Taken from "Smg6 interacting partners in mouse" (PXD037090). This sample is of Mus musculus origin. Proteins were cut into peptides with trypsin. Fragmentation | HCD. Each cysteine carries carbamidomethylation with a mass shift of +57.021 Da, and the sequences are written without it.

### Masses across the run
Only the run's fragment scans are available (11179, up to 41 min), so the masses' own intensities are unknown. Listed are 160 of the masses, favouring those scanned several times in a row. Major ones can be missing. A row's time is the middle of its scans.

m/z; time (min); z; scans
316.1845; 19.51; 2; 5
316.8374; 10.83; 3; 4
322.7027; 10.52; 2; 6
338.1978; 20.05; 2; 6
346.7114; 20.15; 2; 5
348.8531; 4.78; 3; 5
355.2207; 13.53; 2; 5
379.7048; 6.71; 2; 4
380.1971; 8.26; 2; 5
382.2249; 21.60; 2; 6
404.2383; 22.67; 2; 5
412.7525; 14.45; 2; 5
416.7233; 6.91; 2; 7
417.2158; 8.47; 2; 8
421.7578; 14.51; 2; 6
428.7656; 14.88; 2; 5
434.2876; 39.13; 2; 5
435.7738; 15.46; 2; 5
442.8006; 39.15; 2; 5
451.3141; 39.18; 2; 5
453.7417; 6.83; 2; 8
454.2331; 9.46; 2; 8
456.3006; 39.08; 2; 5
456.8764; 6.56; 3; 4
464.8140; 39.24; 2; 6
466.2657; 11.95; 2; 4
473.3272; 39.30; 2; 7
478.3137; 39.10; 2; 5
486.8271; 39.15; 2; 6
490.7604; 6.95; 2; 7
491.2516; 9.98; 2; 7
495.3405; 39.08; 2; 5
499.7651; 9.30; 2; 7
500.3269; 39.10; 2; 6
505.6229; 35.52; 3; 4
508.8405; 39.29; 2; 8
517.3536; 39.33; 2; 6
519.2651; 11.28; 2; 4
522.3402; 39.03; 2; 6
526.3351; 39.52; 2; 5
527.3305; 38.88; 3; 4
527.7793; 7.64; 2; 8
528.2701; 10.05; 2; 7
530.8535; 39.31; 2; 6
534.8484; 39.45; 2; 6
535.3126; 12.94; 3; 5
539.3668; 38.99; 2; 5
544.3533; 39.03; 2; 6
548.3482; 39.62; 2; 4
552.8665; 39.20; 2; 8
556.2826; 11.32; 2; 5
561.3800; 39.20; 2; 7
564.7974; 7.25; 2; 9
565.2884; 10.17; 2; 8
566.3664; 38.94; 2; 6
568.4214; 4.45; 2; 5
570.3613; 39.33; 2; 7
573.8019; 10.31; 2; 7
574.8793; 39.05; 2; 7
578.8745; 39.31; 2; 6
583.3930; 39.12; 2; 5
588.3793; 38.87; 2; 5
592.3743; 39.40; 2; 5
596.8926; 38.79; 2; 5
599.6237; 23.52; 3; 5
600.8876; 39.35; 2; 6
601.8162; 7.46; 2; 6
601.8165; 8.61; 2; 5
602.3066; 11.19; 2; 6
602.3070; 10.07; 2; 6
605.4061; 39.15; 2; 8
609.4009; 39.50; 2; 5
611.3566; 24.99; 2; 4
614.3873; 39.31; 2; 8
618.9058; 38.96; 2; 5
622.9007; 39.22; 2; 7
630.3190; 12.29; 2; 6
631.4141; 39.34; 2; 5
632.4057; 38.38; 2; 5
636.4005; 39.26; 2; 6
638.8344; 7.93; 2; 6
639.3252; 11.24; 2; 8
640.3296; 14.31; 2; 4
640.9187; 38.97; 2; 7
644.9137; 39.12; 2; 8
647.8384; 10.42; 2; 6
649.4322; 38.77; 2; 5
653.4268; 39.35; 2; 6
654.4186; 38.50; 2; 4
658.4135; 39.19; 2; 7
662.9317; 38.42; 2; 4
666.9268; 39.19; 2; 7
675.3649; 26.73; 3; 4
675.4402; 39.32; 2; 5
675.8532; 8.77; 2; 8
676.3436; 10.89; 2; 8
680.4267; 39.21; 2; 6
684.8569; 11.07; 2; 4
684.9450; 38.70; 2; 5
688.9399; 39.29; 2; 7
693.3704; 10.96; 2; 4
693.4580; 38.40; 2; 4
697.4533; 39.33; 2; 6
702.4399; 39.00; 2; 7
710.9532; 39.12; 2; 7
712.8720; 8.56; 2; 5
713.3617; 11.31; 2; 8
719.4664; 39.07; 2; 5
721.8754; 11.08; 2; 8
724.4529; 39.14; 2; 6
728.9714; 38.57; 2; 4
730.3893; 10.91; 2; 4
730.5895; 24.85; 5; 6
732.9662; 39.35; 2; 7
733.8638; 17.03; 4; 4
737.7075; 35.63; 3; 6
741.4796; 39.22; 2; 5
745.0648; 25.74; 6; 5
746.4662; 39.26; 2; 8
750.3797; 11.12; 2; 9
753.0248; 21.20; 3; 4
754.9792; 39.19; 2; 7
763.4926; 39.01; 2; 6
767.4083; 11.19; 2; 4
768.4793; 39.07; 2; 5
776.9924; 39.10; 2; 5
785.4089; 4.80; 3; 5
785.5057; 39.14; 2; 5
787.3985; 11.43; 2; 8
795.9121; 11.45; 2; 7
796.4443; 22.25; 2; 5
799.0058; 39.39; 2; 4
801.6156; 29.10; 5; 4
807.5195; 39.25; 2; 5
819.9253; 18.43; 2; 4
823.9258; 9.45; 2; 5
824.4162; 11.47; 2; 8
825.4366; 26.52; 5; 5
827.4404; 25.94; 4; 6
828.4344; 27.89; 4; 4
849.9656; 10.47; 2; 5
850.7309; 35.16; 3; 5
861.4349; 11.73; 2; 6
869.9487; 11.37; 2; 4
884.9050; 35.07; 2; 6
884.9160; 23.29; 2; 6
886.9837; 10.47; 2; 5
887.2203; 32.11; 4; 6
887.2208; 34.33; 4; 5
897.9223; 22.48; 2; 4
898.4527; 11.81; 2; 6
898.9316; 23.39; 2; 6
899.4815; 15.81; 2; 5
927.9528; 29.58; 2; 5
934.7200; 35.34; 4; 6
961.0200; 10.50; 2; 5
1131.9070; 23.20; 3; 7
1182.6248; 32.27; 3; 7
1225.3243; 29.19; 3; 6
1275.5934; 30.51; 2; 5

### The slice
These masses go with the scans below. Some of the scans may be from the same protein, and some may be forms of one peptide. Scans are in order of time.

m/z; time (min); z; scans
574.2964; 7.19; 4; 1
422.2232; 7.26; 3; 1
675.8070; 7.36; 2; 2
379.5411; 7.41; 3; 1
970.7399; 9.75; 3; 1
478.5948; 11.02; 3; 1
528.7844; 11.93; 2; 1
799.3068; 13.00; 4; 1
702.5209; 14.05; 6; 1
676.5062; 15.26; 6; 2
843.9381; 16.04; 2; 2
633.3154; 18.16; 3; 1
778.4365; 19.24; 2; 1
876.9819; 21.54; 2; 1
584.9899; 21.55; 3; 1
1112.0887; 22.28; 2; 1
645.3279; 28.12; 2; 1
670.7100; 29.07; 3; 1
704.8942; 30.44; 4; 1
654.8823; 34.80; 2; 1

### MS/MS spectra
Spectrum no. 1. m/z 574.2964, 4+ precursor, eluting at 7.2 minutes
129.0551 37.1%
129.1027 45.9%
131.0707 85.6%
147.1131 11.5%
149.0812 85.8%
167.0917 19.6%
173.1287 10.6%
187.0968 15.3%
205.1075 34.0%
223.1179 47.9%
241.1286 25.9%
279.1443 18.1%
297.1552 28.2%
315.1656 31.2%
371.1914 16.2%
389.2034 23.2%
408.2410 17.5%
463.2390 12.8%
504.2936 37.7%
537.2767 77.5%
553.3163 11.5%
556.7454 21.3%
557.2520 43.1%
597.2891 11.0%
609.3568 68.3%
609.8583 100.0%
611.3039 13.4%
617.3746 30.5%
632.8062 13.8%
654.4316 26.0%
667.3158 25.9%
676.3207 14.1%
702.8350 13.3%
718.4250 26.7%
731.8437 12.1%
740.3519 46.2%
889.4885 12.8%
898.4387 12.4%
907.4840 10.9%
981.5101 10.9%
What it could be:
1. LRQEQENHGTASAGPTLSNRK [good, 90%]
Ion assignments:
740.3519	b14^2
129.1027	y1-18
504.2936	y4
315.1656	internal LSN
617.3746	y5
297.1552	internal LSN-18
718.4250	y6
667.3158	b12-18^2
408.2410	y7^2
676.3207	b12^2
632.8062	b11^2
702.8350	b13-18^2
898.4387	b7
731.8437	b14-17^2
147.1131	y1
597.2891	b10^2

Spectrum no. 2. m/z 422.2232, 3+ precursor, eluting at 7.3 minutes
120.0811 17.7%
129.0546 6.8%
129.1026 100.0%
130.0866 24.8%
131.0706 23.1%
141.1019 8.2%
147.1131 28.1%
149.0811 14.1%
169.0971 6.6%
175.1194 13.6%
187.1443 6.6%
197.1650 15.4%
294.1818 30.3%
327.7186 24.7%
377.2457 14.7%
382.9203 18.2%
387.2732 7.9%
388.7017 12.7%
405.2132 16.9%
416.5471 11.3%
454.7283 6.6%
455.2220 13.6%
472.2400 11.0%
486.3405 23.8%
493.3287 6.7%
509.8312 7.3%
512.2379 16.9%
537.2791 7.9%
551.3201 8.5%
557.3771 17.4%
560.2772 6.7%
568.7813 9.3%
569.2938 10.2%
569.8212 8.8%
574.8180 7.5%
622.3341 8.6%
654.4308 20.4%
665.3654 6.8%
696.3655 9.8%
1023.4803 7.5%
What it could be:
1. KIDDQNKEFK [firm, 99%]
Ion assignments:
129.1026	y1-18
294.1818	y2
147.1131	y1
130.0866	y1-17
120.0811	imm F
512.2379	y8^2
405.2132	y3-18
455.2220	b4-17
388.7017	y6-17^2
416.5471	precursor-17^3
472.2400	b4
568.7813	y9^2
551.3201	y4
1023.4803	y8
665.3654	y5
560.2772	y9-17^2
454.7283	y7^2

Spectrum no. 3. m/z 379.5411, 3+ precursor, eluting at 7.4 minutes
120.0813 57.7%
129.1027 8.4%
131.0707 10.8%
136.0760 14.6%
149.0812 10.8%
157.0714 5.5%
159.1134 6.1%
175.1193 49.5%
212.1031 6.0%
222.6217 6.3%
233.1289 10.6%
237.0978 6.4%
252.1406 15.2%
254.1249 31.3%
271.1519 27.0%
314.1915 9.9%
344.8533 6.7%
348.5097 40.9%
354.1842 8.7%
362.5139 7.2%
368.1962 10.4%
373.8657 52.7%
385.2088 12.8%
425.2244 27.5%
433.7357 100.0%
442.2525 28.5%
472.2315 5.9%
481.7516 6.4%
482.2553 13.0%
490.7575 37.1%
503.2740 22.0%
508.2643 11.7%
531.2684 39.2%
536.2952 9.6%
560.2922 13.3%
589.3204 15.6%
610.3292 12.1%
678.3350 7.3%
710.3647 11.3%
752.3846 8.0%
What it could be:
1. NRPYFQRR [firm, 99%]
Ion assignments:
433.7357	y6^2
120.0813	imm F
373.8657	precursor-17^3
175.1193	y1
531.2684	b4
254.1249	b2-17
442.2525	y3-17
425.2244	y6-17^2
271.1519	b2
503.2740	y7-17^2
589.3204	y4-17
136.0760	imm Y
385.2088	y5^2
314.1915	y2-17
752.3846	y5-17
678.3350	b5
481.7516	b7^2

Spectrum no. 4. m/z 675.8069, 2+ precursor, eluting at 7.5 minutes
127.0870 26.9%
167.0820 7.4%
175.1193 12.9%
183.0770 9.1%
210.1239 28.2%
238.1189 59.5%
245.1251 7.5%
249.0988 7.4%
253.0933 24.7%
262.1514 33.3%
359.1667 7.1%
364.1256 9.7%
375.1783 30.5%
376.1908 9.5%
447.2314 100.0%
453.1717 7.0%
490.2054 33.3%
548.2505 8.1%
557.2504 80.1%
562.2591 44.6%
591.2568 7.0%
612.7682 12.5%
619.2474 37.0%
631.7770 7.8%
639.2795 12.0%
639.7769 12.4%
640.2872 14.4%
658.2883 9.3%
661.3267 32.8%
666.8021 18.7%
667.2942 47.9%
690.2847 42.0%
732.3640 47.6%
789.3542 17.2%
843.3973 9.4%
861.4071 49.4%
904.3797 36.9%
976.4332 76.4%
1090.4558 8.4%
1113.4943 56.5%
What it could be:
1. MEQEKEEANSR [good, 90%]
Ion assignments:
447.2314	y4
667.2942	precursor-17^2
904.3797	b7
262.1514	y2
666.8021	precursor-18^2
175.1193	y1
376.1908	y3
245.1251	y2-17
359.1667	y3-17

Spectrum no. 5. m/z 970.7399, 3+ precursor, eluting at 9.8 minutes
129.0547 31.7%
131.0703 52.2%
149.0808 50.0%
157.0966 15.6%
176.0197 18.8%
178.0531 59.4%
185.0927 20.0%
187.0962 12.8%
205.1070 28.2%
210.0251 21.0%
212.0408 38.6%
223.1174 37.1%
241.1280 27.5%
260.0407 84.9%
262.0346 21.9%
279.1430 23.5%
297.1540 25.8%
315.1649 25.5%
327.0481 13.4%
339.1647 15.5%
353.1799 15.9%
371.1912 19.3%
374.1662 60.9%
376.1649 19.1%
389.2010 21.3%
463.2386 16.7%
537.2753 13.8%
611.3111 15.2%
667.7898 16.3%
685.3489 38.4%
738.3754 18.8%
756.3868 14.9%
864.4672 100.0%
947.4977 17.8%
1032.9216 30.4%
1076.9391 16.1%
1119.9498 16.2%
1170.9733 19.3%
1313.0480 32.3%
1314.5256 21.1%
What it could be:
1. SPTPSTTSSPCASEADSGEEECRSQPR [tentative, 60%]
Ion assignments:
1313.0480	y24^2
1032.9216	y18^2
185.0927	b2
667.7898	y11^2
1119.9498	y20^2
157.0966	a2

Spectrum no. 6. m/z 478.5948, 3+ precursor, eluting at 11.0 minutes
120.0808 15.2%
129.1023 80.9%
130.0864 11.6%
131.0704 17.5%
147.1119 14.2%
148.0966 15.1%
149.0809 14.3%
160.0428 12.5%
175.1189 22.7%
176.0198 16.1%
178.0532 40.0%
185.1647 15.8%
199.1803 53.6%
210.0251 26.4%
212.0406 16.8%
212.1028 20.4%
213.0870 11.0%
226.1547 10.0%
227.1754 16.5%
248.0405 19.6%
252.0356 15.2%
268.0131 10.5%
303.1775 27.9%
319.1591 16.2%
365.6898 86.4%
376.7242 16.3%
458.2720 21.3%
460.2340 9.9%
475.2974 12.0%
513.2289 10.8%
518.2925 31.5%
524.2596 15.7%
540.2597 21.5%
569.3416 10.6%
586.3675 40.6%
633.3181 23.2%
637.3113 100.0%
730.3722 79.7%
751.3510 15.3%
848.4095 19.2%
What it could be:
1. RTVTKPNPSFMR [firm, 99%]
Ion assignments:
637.3113	y5
586.3675	b5
175.1189	y1
540.2597	y4
458.2720	b4
848.4095	y7
319.1591	y5^2
751.3510	y6
120.0808	imm F
569.3416	b5-17

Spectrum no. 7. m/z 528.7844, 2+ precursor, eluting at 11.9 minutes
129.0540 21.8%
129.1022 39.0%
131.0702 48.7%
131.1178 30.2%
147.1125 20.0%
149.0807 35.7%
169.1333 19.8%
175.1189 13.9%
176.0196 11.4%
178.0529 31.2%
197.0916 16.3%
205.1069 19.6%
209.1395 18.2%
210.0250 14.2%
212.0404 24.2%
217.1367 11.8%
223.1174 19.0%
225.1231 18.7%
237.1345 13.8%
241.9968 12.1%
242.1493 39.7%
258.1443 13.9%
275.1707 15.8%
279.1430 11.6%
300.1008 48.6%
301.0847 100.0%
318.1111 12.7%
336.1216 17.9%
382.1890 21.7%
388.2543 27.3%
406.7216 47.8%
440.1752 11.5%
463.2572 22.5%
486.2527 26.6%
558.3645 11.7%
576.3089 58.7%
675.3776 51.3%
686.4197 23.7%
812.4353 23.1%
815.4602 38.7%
What it could be:
1. LMHVSNLSR [firm, 99%]
Ion assignments:
576.3089	y5
675.3776	y6
406.7216	y7^2
812.4353	y7
382.1890	b3
175.1189	y1
217.1367	a2

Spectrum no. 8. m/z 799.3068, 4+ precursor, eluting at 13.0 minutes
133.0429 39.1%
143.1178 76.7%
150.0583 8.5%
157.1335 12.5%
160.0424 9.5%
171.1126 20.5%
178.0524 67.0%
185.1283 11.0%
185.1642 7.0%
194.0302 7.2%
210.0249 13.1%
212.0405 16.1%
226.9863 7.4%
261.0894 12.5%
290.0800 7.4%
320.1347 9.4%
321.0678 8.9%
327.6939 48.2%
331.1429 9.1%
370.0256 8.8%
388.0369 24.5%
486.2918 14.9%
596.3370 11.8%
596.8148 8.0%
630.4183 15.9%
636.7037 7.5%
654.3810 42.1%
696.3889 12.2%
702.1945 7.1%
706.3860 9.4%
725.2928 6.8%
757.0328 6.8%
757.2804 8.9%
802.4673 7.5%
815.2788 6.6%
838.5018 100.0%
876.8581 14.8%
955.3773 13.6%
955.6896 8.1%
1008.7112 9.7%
What it could be: not identified

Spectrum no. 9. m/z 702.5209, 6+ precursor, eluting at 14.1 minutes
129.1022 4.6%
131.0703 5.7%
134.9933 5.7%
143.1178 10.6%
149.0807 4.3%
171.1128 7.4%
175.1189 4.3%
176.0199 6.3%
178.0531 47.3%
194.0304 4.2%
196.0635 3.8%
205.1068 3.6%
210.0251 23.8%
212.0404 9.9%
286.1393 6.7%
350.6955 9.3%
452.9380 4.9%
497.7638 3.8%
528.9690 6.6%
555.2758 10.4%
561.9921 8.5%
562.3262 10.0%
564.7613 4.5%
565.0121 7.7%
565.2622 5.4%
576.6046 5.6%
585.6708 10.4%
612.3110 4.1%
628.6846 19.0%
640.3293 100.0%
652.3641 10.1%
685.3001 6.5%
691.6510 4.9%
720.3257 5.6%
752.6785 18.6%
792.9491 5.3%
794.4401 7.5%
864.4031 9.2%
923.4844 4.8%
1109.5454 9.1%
What it could be:
1. RFIPRPRPAAPPPMVAEAPSGGTEPGSEGERAEDSGQRPR [good, 90%]
Ion assignments:
628.6846	b17^3
752.6785	y22^3
585.6708	b16^3
652.3641	b18^3
562.3262	b15^3 iso1
350.6955	y6^2
864.4031	y16^2
561.9921	b15^3
528.9690	b14^3
576.6046	y16^3
720.3257	y21^3
792.9491	b14^2
452.9380	b12^3
175.1189	y1

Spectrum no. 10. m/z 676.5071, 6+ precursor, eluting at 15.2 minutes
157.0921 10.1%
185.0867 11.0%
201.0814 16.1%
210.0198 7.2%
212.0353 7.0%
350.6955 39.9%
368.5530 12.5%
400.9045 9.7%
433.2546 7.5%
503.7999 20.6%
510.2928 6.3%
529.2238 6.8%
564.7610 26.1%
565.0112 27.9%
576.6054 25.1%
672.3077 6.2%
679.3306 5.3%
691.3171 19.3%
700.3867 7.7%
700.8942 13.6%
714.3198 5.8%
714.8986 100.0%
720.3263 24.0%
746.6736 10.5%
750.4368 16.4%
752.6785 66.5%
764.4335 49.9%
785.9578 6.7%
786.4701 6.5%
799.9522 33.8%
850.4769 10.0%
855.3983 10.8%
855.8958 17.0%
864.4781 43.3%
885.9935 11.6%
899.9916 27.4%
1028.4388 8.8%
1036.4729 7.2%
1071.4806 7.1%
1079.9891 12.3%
Against scan 9, this peptide measures about 156.08 Da lighter. Recurring here: scan 9's y6^2, y16^3, y21^3 and y22^3. Shifted by that mass, divided by the ion's charge: that scan's b12^3 to 400.9045 (b11^3 here), b14^2 to 714.8986 (b13^2 here).
What it could be:
1. FIPRPRPAAPPPMVAEAPSGGTEPGSEGERAEDSGQRPR [good, 90%]
Ion assignments:
714.8986	b13^2
752.6785	y22^3
764.4335	b14^2
864.4781	b16^2
350.6955	y6^2
799.9522	b15^2
899.9916	b17^2
576.6054	y16^3
720.3263	y21^3
503.7999	b9^2
691.3171	y20^3
855.8958	y16-17^2
750.4368	b6-17
368.5530	b10^3
1079.9891	y21^2
855.3983	y16-18^2
400.9045	b11^3
700.3867	y6
433.2546	b12^3
1036.4729	y20^2
1071.4806	y21-17^2
529.2238	internal PSGGTE
672.3077	y19^3
679.3306	y12^2

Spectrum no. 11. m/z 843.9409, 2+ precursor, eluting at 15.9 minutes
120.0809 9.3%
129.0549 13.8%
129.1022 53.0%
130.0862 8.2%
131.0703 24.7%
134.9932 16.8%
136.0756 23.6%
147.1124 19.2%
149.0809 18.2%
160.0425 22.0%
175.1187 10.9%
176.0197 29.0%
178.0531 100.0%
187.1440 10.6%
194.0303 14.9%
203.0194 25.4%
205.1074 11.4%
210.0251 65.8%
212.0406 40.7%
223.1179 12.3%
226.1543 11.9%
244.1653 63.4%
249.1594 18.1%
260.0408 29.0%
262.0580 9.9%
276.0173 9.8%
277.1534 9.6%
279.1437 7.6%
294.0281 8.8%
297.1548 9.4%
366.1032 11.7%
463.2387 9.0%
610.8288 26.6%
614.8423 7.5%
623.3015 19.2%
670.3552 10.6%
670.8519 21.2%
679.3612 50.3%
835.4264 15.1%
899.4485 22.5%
What it could be:
1. QLAEEKAAVSDAMVPK [tentative, 60%]
Ion assignments:
244.1653	y2
129.1022	y1-18
899.4485	y9-18
147.1124	y1
835.4264	precursor-17^2
226.1543	y2-18
130.0862	y1-17

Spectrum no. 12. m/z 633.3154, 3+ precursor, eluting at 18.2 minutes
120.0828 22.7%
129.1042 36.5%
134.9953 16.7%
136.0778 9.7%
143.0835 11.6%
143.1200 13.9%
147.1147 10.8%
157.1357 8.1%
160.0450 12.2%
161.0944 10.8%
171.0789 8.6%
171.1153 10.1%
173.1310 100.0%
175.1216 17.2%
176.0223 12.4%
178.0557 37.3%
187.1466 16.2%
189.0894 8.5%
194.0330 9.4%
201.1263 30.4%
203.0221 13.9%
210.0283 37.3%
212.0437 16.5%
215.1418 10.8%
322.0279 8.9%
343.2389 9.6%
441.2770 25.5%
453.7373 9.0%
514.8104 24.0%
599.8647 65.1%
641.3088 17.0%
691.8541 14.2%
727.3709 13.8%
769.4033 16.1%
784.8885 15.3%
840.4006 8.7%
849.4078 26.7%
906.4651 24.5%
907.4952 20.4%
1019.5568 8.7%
What it could be:
1. SLEDAAEYIHKAEHER [good, 90%]
Ion assignments:
173.1310	a2
201.1263	b2
849.4078	y14^2
906.4651	y7
175.1216	y1
641.3088	y5
769.4033	y6
784.8885	y13^2
691.8541	y11^2
727.3709	y12^2
136.0778	imm Y
453.7373	y7^2
1019.5568	y8
840.4006	y14-18^2

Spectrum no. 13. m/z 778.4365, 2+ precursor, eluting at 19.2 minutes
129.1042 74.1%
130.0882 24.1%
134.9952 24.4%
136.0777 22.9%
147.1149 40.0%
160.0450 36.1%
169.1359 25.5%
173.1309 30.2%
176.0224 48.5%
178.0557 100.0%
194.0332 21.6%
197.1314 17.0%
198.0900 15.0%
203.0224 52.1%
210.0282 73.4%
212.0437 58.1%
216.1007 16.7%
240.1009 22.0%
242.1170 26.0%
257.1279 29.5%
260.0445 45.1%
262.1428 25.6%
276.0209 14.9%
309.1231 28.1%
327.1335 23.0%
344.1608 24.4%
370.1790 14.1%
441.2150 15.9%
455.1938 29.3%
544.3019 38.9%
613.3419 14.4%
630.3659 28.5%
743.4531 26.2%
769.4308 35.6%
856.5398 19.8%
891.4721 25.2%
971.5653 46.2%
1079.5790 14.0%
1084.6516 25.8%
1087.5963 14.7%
What it could be:
1. QSQQLDLLQQQVK [good, 90%]
Ion assignments:
129.1042	y1-18
971.5653	y8
147.1149	y1
769.4308	precursor-18^2
455.1938	b4-17
630.3659	y5
743.4531	y6
1084.6516	y9
344.1608	b3
130.0882	y1-17
327.1335	b3-17
856.5398	y7
216.1007	b2
198.0900	b2-18
613.3419	y5-17

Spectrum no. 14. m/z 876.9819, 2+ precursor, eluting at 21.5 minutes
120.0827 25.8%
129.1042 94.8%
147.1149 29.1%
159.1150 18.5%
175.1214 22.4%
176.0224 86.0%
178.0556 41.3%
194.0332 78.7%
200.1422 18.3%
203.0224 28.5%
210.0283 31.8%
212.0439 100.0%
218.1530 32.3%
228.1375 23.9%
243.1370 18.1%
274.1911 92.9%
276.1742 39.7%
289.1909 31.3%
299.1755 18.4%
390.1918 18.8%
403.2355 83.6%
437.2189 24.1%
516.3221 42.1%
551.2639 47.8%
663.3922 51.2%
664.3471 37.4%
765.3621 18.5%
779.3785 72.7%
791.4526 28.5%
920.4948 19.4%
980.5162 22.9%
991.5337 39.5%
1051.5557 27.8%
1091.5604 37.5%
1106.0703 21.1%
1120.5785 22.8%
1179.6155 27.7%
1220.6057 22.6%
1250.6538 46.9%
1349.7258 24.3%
What it could be:
1. FKQVAQAYEVLSDVR [good, 90%]
Ion assignments:
274.1911	y2
1250.6538	y11
276.1742	b2
1051.5557	y9
1179.6155	y10
120.0827	imm F
1349.7258	y12
980.5162	y8
175.1214	y1
299.1755	internal QVA

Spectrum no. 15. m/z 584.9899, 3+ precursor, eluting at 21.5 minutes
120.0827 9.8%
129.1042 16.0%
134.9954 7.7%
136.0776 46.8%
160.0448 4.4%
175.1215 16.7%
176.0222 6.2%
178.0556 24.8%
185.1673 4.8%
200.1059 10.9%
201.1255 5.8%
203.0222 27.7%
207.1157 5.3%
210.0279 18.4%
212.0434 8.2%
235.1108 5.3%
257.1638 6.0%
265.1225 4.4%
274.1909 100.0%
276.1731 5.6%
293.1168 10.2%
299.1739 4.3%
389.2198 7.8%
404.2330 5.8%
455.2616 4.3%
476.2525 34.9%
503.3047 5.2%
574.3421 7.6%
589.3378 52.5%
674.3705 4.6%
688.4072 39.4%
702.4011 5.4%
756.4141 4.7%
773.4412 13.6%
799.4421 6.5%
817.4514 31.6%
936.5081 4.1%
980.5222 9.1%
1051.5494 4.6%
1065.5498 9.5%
Same neutral mass as scan 14, in a different charge state and at about the same time. Shared peaks include that scan's b2, y1, y2, y8 and y9.
What it could be:
1. FKQVAQAYEVLSDVR [good, 90%]
Ion assignments:
274.1909	y2
589.3378	y5
136.0776	imm Y
688.4072	y6
476.2525	y4
817.4514	y7
175.1215	y1
773.4412	b7
200.1059	internal AQ
293.1168	internal YE
120.0827	imm F
1065.5498	b9
980.5222	y8
389.2198	y3
574.3421	b5
799.4421	y7-18
257.1638	y2-17
201.1255	internal LS
404.2330	b3
276.1731	b2
702.4011	b6
207.1157	internal AY-28
235.1108	internal AY
503.3047	b4
756.4141	b7-17
1051.5494	y9
265.1225	internal YE-28
299.1739	internal QVA
936.5081	b8

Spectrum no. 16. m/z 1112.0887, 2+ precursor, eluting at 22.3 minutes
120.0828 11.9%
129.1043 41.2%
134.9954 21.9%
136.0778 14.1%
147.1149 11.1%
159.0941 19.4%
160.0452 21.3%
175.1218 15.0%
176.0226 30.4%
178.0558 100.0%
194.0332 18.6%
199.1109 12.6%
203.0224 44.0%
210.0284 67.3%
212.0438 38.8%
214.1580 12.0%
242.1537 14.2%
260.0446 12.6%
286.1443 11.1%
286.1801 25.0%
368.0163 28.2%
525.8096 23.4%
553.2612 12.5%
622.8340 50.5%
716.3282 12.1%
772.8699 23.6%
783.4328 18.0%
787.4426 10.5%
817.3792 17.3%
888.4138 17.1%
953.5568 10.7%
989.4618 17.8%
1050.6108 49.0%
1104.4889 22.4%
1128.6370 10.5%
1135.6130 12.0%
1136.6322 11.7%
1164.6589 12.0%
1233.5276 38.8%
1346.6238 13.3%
What it could be:
1. TALMLACETGSSNTVDALIKK [tentative, 60%]
Ion assignments:
286.1801	b3
147.1149	y1

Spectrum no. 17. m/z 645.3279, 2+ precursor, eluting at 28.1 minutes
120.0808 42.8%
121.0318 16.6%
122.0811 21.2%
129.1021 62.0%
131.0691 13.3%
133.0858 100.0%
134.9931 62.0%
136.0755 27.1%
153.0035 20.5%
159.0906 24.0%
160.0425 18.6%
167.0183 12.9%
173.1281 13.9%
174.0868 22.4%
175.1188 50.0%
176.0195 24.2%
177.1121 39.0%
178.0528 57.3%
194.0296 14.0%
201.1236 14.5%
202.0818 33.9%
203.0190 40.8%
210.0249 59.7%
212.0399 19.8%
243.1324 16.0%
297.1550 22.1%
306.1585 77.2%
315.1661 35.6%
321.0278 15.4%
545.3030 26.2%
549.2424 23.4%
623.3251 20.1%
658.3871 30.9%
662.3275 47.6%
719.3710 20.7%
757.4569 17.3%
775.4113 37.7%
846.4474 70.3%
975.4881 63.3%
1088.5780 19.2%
What it could be:
1. NSLEALLQDMR [firm, 99%]
Ion assignments:
306.1585	y2
846.4474	y7
975.4881	y8
175.1188	y1
662.3275	y5
775.4113	y6
315.1661	b3
202.0818	b2
549.2424	y4
174.0868	a2
297.1550	b3-18
1088.5780	y9

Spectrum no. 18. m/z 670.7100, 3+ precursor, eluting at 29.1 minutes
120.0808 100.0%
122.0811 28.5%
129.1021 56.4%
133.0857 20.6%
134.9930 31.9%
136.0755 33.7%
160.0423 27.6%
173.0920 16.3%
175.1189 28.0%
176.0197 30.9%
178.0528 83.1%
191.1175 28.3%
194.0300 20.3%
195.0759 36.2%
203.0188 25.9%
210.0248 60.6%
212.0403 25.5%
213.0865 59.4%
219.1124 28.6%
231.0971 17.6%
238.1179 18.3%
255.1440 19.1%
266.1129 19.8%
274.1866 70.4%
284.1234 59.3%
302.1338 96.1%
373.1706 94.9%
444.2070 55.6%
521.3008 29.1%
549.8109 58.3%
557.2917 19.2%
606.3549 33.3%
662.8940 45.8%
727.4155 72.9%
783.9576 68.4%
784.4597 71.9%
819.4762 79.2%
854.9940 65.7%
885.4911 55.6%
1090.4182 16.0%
What it could be:
1. (ac)-STAAALELIGRPQFLQPR [firm, 99%]
Ion assignments:
120.0808	imm F
302.1338	b3
373.1706	b4
819.4762	y14^2
727.4155	y12^2
784.4597	y13^2 iso1
783.9576	y13^2
854.9940	y15^2
213.0865	b2-18
284.1234	b3-18
549.8109	y9^2
444.2070	b5
885.4911	y7
662.8940	y11^2
606.3549	y10^2
521.3008	y8^2
175.1189	y1
557.2917	b6
255.1440	y2-17
231.0971	b2
173.0920	internal TA

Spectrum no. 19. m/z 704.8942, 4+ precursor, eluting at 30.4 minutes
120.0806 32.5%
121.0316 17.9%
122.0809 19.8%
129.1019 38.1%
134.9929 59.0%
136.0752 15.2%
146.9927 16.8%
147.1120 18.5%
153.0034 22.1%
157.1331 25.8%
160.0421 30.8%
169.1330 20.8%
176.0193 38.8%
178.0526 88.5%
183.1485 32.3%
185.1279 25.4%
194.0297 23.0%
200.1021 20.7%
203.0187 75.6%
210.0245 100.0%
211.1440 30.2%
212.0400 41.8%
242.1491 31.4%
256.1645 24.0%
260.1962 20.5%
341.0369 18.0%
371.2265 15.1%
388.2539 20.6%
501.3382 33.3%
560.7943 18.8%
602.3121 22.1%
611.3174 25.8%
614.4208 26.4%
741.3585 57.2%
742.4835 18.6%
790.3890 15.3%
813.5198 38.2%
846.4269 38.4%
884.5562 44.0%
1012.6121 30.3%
What it could be:
1. GKNLHQSGAVQTMEPLIQAAQLLQLK [firm, 99%]
Ion assignments:
741.3585	b14^2
884.5562	y8
846.4269	b16^2
813.5198	y7
129.1019	y1-18
501.3382	y4
1012.6121	y9
614.4208	y5
611.3174	b12^2
602.3121	b17^3
388.2539	y3
260.1962	y2
560.7943	b11^2
742.4835	y6
147.1120	y1
371.2265	y3-17

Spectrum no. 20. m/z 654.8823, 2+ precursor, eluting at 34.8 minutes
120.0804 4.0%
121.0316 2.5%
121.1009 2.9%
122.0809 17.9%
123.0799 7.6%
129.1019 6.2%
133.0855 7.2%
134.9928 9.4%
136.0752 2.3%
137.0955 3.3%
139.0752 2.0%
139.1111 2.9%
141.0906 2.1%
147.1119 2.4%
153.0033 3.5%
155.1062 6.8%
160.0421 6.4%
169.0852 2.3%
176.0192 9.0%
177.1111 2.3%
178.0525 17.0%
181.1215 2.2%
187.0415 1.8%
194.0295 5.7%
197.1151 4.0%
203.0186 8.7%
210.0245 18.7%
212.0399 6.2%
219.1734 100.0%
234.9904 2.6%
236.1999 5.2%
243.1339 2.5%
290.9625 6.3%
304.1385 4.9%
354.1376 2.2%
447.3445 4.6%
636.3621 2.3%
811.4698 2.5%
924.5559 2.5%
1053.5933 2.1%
What it could be:
1. AALELLQYFLK [good, 90%]
Ion assignments:
129.1019	y1-18
120.0804	imm F
811.4698	y6
924.5559	y7
147.1119	y1
136.0752	imm Y
1053.5933	y8

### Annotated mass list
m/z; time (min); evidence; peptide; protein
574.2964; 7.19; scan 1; LRQEQENHGTASAGPTLSNRK; Ssh2
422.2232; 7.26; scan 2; KIDDQNKEFK; Myo5b
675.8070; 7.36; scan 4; MEQEKEEANSR; Rexo5
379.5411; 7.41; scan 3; NRPYFQRR; Ybx2
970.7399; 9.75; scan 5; SPTPSTTSSPCASEADSGEEECRSQPR (uncertain); Ssh2, if the peptide is right
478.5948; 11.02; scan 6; RTVTKPNPSFMR; Ssh2
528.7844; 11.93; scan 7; LMHVSNLSR; Rai14
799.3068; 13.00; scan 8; no label; -
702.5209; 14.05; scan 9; RFIPRPRPAAPPPMVAEAPSGGTEPGSEGERAEDSGQRPR; Ybx2
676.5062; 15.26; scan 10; FIPRPRPAAPPPMVAEAPSGGTEPGSEGERAEDSGQRPR; Ybx2
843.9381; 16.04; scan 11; QLAEEKAAVSDAMVPK (uncertain); Rai14, if the peptide is right
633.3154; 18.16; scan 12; SLEDAAEYIHKAEHER; Rai14
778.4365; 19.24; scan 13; QSQQLDLLQQQVK; Rai14
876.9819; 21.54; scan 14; FKQVAQAYEVLSDVR; Dnajb3
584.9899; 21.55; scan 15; FKQVAQAYEVLSDVR; Dnajb3
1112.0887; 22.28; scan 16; TALMLACETGSSNTVDALIKK (uncertain); Rai14, if the peptide is right
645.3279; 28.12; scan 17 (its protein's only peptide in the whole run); NSLEALLQDMR; Vrk3 (rests on one peptide)
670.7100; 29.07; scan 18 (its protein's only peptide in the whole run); (ac)-STAAALELIGRPQFLQPR; Ccser2 (rests on one peptide)
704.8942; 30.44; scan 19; GKNLHQSGAVQTMEPLIQAAQLLQLK; Myo5b
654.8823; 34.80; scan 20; AALELLQYFLK; Rexo5

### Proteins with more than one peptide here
- Scans 1 and 6: 2 peptides of Protein phosphatase Slingshot homolog 2 (Ssh2, Q5SW75). These scans cover residues 426-437 and 877-897 of its 1423 residues. Scan 5 may belong here too.
- Scans 2 and 19: 2 peptides of Unconventional myosin-Vb (Myo5b, P21271). These scans cover residues 934-943 and 1695-1720 of its 1818 residues.
- Scans 3, 9 and 10: 3 peptides of Y-box-binding protein 2 (Ybx2, Q9Z2C8). These scans cover residues 184-223 and 323-330 of its 360 residues.
- Scans 4 and 20: 2 peptides of RNA exonuclease 5 (Rexo5, D3YW29). These scans cover residues 1-11 and 367-377 of its 759 residues.
- Scans 7, 12 and 13: 3 peptides of Ankycorbin (Rai14, Q9EP71). These scans cover residues 667-691 and 913-925 of its 979 residues. Scans 11 and 16 may belong here too.